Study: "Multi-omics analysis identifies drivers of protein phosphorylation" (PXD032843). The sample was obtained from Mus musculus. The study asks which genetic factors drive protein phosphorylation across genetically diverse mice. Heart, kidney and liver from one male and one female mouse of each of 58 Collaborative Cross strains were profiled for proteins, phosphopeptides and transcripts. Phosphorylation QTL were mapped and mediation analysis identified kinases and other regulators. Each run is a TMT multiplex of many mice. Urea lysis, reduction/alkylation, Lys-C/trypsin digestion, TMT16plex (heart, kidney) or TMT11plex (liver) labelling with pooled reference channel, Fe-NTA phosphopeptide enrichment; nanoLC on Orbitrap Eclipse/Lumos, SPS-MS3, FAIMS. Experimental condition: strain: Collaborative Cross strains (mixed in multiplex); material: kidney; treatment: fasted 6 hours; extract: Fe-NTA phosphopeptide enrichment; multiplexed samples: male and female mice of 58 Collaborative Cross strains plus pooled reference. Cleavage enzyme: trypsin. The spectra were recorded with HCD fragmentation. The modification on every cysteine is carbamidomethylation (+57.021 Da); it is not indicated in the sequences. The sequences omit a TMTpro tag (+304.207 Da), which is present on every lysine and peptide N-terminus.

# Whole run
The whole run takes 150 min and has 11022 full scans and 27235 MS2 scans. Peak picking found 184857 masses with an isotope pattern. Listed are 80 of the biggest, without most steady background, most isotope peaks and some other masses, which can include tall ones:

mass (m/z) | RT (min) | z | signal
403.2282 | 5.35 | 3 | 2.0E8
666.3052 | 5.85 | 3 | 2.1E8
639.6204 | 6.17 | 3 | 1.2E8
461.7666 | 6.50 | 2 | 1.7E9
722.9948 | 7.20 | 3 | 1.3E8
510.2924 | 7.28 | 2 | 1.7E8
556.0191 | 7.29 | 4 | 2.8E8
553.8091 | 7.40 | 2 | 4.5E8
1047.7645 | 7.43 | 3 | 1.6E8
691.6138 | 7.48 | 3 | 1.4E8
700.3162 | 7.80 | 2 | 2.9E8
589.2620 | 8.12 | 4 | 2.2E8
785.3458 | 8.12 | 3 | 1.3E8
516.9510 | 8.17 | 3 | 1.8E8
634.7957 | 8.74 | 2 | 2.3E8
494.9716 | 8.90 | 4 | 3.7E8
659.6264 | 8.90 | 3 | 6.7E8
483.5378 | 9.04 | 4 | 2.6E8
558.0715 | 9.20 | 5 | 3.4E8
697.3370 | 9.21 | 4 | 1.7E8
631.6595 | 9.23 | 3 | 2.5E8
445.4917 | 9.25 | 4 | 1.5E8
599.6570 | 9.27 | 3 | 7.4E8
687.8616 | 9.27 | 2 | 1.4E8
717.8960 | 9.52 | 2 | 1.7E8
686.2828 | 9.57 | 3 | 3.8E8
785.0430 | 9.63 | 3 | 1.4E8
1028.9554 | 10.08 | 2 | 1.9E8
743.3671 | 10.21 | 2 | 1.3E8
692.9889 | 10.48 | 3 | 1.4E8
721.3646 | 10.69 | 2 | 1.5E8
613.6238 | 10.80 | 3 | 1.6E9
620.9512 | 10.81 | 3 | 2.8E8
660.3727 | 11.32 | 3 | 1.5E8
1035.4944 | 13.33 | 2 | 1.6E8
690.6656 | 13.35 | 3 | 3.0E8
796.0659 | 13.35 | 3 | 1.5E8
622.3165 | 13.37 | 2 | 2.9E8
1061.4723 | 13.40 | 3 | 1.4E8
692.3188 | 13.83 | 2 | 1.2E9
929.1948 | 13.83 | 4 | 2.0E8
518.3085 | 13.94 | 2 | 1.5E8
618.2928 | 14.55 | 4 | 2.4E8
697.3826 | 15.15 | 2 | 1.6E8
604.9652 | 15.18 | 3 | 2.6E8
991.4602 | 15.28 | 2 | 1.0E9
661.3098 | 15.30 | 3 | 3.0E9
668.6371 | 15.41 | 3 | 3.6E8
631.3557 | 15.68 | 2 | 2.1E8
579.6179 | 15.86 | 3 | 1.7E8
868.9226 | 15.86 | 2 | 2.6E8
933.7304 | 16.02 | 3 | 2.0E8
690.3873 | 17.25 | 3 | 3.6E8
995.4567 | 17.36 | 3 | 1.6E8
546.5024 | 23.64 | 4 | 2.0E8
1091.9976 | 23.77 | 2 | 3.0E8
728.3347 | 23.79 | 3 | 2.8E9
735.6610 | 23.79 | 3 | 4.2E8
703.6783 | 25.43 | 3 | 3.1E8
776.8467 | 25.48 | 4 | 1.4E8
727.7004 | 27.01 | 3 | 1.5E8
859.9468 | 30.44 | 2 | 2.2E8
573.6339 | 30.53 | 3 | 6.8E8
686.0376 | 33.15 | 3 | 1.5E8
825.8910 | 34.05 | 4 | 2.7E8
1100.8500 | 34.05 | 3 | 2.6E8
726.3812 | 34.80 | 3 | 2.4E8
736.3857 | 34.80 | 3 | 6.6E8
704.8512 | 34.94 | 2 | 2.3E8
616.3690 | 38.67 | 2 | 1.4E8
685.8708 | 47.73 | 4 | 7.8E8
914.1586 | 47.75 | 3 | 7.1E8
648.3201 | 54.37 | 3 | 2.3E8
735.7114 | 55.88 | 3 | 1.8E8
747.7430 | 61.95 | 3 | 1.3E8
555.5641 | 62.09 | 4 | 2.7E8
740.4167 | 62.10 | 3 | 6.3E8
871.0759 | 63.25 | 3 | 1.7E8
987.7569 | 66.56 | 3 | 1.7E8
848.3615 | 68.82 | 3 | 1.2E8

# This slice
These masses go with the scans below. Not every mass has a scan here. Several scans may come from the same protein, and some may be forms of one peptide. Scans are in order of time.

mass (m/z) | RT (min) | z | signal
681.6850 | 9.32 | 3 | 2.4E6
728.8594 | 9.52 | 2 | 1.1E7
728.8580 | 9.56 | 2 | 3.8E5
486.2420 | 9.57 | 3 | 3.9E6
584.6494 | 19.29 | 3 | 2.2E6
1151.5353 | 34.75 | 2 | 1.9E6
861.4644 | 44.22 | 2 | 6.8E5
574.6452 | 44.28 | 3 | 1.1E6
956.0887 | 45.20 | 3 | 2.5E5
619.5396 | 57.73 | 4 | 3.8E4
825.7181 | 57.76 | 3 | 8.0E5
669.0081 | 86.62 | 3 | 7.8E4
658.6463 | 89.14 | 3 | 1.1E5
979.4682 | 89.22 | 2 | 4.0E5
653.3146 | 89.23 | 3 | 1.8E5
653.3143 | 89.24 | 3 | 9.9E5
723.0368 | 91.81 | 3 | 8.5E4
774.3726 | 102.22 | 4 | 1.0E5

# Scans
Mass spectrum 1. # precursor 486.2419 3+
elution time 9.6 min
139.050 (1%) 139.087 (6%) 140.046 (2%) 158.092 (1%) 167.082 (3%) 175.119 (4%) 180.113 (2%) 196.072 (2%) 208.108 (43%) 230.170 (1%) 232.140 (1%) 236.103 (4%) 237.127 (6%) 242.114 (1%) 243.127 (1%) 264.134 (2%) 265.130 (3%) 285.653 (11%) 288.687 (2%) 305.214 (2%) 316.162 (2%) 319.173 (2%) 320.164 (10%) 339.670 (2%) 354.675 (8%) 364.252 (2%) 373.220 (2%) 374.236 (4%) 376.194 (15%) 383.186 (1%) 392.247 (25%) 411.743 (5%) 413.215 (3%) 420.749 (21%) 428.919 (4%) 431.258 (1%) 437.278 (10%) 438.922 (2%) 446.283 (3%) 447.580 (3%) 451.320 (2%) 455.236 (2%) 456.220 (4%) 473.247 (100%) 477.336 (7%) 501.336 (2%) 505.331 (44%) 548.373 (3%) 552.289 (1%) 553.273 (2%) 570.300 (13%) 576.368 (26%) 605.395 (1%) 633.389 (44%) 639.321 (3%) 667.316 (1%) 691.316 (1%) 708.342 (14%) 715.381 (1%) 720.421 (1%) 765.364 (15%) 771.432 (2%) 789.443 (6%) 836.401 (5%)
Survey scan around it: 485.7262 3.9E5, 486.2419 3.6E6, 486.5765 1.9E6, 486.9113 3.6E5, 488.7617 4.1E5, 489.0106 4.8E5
Putative peptide: SLAGSS[Phospho]PPGSGR [99%]
Interpreted peaks:
175.119,y1
232.140,y2
319.173,y3
376.194,y4
473.247,y5
237.127,y5++
570.300,y6
285.653,y6++
392.247,b1
505.331,b2
576.368,b3
633.389,b4
720.421,b5
158.092,y1-NH3
455.236,y5-H2O
456.220,y5-NH3
552.289,y6-H2O
553.273,y6-NH3
639.321,y7-H3PO4
320.164,y7-H3PO4++
789.443,b6-H3PO4
364.252,a1
477.336,a2
548.373,a3
605.395,a4
242.114,internal PGS
305.214,cleaved tag

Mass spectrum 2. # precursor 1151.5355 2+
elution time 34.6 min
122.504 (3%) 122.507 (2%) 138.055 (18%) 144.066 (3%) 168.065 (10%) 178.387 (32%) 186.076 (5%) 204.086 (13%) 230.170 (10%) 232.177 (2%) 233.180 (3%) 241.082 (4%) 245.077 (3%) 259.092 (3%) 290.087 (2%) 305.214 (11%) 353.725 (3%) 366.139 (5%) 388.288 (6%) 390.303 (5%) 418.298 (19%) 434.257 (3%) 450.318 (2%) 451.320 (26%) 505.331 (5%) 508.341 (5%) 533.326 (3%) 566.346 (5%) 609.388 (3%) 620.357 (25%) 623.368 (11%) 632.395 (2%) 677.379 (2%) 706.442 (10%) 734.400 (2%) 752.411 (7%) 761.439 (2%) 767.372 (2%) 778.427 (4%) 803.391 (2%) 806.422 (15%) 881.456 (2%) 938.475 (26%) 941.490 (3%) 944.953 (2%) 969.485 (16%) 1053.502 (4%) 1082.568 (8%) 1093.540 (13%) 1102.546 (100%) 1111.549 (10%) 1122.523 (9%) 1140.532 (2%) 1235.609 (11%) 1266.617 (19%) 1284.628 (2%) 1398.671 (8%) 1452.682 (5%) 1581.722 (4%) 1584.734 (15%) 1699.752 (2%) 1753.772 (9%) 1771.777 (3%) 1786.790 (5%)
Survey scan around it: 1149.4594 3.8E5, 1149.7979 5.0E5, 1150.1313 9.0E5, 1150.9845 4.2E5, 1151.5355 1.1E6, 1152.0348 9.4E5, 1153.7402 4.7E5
Putative peptide: LSDGEYIS[Phospho]DGEEGDK [99%]
Interpreted peaks:
451.320,y1
566.346,y2
623.368,y3
752.411,y4
881.456,y5
938.475,y6
1053.502,y7
418.298,b1
505.331,b2
620.357,b3
677.379,b4
806.422,b5
969.485,b6
1082.568,b7
734.400,y4-H2O
1122.523,y8-H3PO4
1235.609,y9-H3PO4
1398.671,y10-H3PO4
1584.734,y12-H3PO4
1699.752,y13-H3PO4
1786.790,y14-H3PO4
1266.617,b9-H3PO4
1452.682,b11-H3PO4
1581.722,b12-H3PO4
1753.772,b14-H3PO4
390.303,a1
778.427,a5
941.490,a6
1102.546,parent-H3PO4++
241.082,internal EE-H2O
259.092,internal EE
305.214,cleaved tag

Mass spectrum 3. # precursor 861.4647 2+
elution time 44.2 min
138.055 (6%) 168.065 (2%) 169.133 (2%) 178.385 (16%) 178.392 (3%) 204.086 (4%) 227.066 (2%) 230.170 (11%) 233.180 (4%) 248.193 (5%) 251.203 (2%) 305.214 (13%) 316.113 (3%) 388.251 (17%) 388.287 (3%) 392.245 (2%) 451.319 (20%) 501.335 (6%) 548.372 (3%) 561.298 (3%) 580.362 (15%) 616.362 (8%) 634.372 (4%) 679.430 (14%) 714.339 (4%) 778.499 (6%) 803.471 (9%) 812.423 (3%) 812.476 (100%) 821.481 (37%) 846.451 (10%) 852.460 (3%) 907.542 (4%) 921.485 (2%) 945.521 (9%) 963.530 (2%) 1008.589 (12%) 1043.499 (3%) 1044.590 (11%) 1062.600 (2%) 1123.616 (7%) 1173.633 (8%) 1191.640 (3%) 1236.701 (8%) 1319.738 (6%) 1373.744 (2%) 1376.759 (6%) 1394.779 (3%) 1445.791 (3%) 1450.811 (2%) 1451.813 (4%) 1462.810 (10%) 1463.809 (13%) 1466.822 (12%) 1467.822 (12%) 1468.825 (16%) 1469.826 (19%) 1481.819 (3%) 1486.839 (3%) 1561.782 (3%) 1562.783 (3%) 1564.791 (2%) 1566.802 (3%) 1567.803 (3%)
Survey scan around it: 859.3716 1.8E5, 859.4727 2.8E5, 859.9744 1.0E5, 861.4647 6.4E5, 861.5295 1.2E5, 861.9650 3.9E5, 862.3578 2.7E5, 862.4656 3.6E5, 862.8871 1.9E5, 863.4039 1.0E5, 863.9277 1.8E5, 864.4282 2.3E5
Putative peptide: T[Phospho]LDTEVVEK [99%]
Interpreted peaks:
451.319,y1
580.362,y2
679.430,y3
778.499,y4
907.542,y5
1008.589,y6
1123.616,y7
1236.701,y8
714.339,b3
1043.499,b6
501.335,b2-H3PO4
616.362,b3-H3PO4
846.451,b5-H3PO4
945.521,b6-H3PO4
1044.590,b7-H3PO4
1173.633,b8-H3PO4
812.476,parent-H3PO4++
852.460,parent-H2O++
305.214,cleaved tag

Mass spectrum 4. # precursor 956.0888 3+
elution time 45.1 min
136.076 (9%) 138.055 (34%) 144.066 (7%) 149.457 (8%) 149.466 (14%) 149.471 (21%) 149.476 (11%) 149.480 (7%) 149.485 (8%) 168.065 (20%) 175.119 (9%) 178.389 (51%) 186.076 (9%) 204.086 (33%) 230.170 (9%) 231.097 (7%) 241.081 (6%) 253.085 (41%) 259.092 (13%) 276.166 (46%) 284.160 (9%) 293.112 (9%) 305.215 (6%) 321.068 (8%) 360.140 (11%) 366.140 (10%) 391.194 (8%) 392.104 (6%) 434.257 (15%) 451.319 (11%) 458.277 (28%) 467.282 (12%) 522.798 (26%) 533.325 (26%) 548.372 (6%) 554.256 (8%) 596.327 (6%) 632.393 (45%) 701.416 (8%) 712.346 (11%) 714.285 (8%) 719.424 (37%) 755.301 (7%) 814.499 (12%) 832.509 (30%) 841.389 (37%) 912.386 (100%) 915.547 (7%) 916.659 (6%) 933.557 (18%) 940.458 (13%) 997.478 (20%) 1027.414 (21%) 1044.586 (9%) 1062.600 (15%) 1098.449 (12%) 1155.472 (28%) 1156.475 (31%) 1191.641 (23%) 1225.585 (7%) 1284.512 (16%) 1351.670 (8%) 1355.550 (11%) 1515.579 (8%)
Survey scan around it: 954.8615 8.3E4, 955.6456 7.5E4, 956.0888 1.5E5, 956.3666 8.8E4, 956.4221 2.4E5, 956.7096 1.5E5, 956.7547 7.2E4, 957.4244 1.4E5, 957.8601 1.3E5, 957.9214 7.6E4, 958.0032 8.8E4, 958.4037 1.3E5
Putative peptide: EVVSLTEECCAEGADPTCYDTR [99%]
Interpreted peaks:
175.119,y1
276.166,y2
391.194,y3
554.256,y4
714.285,y5
912.386,y7
1027.414,y8
1098.449,y9
1155.472,y10
1284.512,y11
1355.550,y12
1515.579,y13
434.257,b1
533.325,b2
632.393,b3
719.424,b4
832.509,b5
933.557,b6
1062.600,b7
1191.641,b8
1351.670,b9
701.416,b4-H2O
814.499,b5-H2O
915.547,b6-H2O
1044.586,b7-H2O
231.097,internal TE
241.081,internal EE-H2O
259.092,internal EE
321.068,internal CC
360.140,internal TEE
392.104,internal CCA
136.076,Imm-Y
305.215,cleaved tag
1156.475,y10 isotope

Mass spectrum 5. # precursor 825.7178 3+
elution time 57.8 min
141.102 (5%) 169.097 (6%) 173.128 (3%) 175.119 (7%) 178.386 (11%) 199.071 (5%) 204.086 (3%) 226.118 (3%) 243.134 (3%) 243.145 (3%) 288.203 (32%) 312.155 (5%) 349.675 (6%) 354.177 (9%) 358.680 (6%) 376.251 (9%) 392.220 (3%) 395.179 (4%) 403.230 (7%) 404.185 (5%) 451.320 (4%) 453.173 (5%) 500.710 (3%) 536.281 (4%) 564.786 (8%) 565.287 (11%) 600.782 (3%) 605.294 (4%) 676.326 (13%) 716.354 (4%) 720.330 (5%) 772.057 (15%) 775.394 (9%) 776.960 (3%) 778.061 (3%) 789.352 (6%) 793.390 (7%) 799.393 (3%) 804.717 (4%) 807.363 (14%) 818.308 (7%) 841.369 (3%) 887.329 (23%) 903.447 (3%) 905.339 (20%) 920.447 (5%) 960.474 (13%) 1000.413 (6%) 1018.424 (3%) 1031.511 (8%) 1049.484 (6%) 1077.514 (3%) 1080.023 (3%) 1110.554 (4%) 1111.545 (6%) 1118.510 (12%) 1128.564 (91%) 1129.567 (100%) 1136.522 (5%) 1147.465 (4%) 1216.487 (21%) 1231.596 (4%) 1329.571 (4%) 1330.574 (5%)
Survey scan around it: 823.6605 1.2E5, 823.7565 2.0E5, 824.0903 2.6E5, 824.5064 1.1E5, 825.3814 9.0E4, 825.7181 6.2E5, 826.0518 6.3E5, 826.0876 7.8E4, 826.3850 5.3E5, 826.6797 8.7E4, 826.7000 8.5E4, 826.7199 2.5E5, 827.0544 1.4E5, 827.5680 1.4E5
Putative peptide: ACS[Phospho]DSLESIPAGQVASDDLR [99%]
Interpreted peaks:
175.119,y1
288.203,y2
403.230,y3
605.294,y5
676.326,y6
775.394,y7
903.447,y8
960.474,y9
1031.511,y10
1128.564,y11
564.786,y11++
376.251,b1
536.281,b2
818.308,b4
905.339,b5
1018.424,b6
1147.465,b7
1110.554,y11-H2O
1111.545,y11-NH3
720.330,b4-H3PO4
807.363,b5-H3PO4
887.329,b5-H2O
920.447,b6-H3PO4
1000.413,b6-H2O
1049.484,b7-H3PO4
1136.522,b8-H3PO4
1216.487,b8-H2O
1329.571,b9-H2O
141.102,internal PA-CO
169.097,internal PA
226.118,internal PAG
243.134,internal LE
354.177,internal PAGQ
1129.567,y11 isotope
1330.574,b9-H2O isotope

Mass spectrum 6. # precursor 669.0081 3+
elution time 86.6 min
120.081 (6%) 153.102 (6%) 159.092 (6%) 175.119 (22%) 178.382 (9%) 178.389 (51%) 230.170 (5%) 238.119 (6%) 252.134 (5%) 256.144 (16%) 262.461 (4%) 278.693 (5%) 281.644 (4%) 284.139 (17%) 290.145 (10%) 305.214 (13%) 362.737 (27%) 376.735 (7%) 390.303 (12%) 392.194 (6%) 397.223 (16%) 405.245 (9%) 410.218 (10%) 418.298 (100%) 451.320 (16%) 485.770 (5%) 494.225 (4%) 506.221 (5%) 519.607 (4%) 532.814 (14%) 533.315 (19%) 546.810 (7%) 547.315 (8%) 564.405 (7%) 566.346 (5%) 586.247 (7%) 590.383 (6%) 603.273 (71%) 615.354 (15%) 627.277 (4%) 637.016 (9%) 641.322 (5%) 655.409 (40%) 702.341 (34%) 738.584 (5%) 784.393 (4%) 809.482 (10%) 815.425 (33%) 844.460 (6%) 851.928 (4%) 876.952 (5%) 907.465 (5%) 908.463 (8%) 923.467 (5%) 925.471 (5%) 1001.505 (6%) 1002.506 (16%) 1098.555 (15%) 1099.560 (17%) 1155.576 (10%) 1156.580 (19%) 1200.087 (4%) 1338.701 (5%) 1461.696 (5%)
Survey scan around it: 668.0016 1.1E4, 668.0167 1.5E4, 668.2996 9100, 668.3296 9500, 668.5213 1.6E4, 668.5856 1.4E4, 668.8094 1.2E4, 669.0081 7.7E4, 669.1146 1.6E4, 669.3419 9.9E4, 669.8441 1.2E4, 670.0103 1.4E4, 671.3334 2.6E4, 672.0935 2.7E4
Putative peptide: IPGT[Phospho]PGPWLVPSEDR [99%]
Interpreted peaks:
175.119,y1
290.145,y2
506.221,y4
603.273,y5
702.341,y6
815.425,y7
1001.505,y8
1098.555,y9
1155.576,y10
418.298,b1
907.465,b6
586.247,y5-NH3
655.409,b4-H3PO4
809.482,b6-H3PO4
390.303,a1
252.134,internal PGP
256.144,internal PW-CO
284.139,internal PW
397.223,internal PWL
159.092,Imm-W
305.214,cleaved tag
1099.560,y9 isotope

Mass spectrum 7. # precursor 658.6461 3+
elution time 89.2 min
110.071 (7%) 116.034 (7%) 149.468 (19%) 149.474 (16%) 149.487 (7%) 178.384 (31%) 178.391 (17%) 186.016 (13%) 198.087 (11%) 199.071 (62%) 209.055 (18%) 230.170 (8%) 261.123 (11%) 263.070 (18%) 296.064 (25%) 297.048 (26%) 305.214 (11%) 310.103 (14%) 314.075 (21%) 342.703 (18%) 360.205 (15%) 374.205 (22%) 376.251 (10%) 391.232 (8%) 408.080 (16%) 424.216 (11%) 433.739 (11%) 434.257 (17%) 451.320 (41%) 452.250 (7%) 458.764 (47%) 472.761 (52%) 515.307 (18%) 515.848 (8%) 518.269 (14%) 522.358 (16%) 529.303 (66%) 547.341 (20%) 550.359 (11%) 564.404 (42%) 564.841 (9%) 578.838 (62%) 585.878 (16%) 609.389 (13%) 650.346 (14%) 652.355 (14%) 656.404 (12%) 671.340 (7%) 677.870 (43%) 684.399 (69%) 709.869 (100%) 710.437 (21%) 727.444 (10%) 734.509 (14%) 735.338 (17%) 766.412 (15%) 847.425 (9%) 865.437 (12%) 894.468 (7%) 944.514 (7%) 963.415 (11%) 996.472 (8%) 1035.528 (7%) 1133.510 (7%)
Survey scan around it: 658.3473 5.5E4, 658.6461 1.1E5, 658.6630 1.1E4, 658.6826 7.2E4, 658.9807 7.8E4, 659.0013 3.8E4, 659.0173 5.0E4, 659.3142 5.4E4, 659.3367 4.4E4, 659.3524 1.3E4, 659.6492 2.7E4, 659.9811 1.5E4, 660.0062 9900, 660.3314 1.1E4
Putative peptide: EIHPYLVM[Oxidation]DLEQS[Phospho] [99%]
Interpreted peaks:
186.016,y1
314.075,y2
434.257,b1
547.341,b2
684.399,b3
342.703,b3++
391.232,b4++
944.514,b5
472.761,b5++
529.303,b6++
578.838,b7++
652.355,b8++
709.869,b9++
766.412,b10++
296.064,y2-H2O
297.048,y2-NH3
656.404,a3
261.123,internal PY
263.070,internal M[Oxidation]D
374.205,internal PYL
735.338,internal PYLVM[Oxidation]D
110.071,Imm-H
305.214,cleaved tag

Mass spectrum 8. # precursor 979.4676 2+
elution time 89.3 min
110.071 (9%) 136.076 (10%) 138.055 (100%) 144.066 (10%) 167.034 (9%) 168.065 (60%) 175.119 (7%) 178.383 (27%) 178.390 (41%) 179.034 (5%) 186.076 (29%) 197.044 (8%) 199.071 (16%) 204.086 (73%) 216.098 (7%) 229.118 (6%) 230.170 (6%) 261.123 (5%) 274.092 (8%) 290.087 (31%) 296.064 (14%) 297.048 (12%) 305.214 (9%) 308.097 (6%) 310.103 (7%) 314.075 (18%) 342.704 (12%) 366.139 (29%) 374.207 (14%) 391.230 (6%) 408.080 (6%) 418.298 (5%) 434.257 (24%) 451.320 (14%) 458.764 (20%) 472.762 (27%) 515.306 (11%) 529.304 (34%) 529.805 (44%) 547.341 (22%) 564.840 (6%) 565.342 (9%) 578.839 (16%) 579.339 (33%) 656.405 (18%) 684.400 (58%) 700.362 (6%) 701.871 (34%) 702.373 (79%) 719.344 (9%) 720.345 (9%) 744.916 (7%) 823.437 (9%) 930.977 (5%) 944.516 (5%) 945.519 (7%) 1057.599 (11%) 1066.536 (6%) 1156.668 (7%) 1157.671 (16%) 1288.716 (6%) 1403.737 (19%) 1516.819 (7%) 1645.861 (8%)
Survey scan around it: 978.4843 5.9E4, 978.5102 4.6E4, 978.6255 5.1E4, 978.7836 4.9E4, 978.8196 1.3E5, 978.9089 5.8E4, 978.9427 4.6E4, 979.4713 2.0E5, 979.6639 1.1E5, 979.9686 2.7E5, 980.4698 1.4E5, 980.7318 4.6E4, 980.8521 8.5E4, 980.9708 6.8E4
Against scan 7, the neutral mass is about 16.00 Da lighter. Recurring here: that scan's b1, b2, b3, b5, b6++, b7++ and y2. Shifted by that mass, divided by the ion's charge: that scan's b9++ to 701.871.
Putative peptide: EIHPYLVMDLEQS[Phospho] [99%]
Interpreted peaks:
314.075,y2
434.257,b1
547.341,b2
684.400,b3
944.516,b5
1057.599,b6
529.304,b6++
1156.668,b7
578.839,b7++
701.871,b9++
216.098,y2-H3PO4
296.064,y2-H2O
297.048,y2-NH3
656.405,a3
374.207,internal PYL
719.344,internal PYLVMD
110.071,Imm-H
136.076,Imm-Y
305.214,cleaved tag
529.805,b6++ isotope

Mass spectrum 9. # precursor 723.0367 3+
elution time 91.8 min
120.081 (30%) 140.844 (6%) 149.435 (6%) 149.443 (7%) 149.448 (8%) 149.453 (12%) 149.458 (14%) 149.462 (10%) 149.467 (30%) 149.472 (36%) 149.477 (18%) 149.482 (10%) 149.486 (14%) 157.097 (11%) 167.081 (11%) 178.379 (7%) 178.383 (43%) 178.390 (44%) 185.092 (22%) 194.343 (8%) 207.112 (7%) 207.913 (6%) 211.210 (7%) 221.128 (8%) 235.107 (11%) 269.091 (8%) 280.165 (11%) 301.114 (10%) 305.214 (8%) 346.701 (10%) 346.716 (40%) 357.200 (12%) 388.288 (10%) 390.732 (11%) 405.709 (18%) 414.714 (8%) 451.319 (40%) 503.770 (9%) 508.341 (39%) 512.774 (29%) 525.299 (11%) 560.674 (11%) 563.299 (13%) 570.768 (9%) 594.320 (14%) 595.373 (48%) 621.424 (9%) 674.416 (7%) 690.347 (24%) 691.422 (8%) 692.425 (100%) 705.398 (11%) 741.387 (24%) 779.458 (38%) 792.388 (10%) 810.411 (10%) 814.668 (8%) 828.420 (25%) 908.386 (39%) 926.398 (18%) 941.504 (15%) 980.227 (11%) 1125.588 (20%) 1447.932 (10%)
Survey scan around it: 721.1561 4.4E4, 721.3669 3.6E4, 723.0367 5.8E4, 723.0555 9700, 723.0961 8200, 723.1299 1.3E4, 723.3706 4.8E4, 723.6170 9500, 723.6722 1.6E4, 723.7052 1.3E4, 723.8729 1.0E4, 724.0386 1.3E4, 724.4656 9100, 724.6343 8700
Putative peptide: GYS[Phospho]FSLTTFSPSGK [98%]
Interpreted peaks:
451.319,y1
508.341,y2
595.373,y3
692.425,y4
346.716,y4++
779.458,y5
525.299,b2
926.398,b5
674.416,y4-H2O
594.320,b3-H3PO4
741.387,b4-H3PO4
828.420,b5-H3PO4
908.386,b5-H2O
941.504,b6-H3PO4
157.097,internal SP-CO
167.081,internal SP-H2O
185.092,internal SP
207.112,internal FS-CO
235.107,internal FS
120.081,Imm-F
305.214,cleaved tag

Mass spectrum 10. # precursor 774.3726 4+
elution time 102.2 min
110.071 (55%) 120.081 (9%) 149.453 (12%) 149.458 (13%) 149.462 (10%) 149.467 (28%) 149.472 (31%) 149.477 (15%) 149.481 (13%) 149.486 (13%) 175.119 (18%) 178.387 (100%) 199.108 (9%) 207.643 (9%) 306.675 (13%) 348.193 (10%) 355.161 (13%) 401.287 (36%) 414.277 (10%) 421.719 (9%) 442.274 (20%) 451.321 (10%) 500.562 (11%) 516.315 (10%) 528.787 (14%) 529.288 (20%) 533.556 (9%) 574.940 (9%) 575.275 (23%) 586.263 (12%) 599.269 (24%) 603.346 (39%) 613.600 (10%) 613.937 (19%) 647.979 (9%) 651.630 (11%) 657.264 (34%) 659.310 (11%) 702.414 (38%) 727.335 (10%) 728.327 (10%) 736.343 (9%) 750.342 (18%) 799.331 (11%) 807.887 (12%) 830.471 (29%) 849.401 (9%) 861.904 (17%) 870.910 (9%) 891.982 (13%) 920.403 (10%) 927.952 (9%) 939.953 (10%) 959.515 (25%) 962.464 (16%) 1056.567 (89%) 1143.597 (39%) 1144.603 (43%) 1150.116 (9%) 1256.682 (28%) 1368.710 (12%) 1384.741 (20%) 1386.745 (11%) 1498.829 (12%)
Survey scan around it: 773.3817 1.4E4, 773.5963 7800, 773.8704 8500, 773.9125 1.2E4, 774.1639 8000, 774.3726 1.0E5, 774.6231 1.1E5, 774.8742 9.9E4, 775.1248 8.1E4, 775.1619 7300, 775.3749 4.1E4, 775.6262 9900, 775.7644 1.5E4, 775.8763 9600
Putative peptide: HTS[Phospho]TEEEDFHLQLSPEQVSDLLR [65%] or HT[Phospho]STEEEDFHLQLSPEQVSDLLR [30%]
These differ only in where the modification sits.
Interpreted peaks for the leading candidate:
175.119,y1
401.287,y3
516.315,y4
603.346,y5
702.414,y6
830.471,y7
959.515,y8
1056.567,y9
528.787,y9++
1143.597,y10
1256.682,y11
1384.741,y12
442.274,b1
657.264,b8++
799.331,b10++
613.600,b12+++
306.675,b3-H3PO4++
421.719,b5-H3PO4++
750.342,b10-H3PO4++
870.910,b12-H3PO4++
414.277,a1
355.161,internal PEQ
110.071,Imm-H
120.081,Imm-F
613.937,b12+++ isotope
1144.603,y10 isotope

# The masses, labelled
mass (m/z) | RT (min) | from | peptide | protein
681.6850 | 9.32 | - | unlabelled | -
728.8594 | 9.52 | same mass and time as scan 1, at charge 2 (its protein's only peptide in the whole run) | SLAGSS[Phospho]PPGSGR | Ppfia1 (rests on one peptide)
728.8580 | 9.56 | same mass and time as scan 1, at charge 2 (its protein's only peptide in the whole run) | SLAGSS[Phospho]PPGSGR | Ppfia1 (rests on one peptide)
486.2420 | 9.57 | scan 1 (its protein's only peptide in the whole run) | SLAGSS[Phospho]PPGSGR | Ppfia1 (rests on one peptide)
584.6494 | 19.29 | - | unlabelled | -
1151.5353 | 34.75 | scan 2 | LSDGEYIS[Phospho]DGEEGDK | Ank3
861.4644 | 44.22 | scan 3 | T[Phospho]LDTEVVEK | Nelfa
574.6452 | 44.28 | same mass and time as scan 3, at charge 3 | T[Phospho]LDTEVVEK | Nelfa
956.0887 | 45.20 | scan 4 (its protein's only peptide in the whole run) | EVVSLTEECCAEGADPTCYDTR | Gc (rests on one peptide)
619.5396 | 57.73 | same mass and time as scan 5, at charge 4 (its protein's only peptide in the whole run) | ACS[Phospho]DSLESIPAGQVASDDLR | Nisch (rests on one peptide)
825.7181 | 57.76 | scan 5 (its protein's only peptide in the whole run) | ACS[Phospho]DSLESIPAGQVASDDLR | Nisch (rests on one peptide)
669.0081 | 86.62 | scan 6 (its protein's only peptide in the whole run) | IPGT[Phospho]PGPWLVPSEDR | Magix (rests on one peptide)
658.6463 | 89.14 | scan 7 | EIHPYLVM[Oxidation]DLEQS[Phospho] | Pycard
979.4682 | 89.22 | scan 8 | EIHPYLVMDLEQS[Phospho] | Pycard
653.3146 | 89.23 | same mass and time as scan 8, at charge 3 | EIHPYLVMDLEQS[Phospho] | Pycard
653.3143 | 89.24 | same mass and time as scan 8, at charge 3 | EIHPYLVMDLEQS[Phospho] | Pycard
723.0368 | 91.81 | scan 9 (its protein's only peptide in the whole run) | GYS[Phospho]FSLTTFSPSGK | Psma2 (rests on one peptide)
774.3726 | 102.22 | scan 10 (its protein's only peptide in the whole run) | HTS[Phospho]TEEEDFHLQLSPEQVSDLLR (site uncertain) | Pdp2 (rests on one peptide)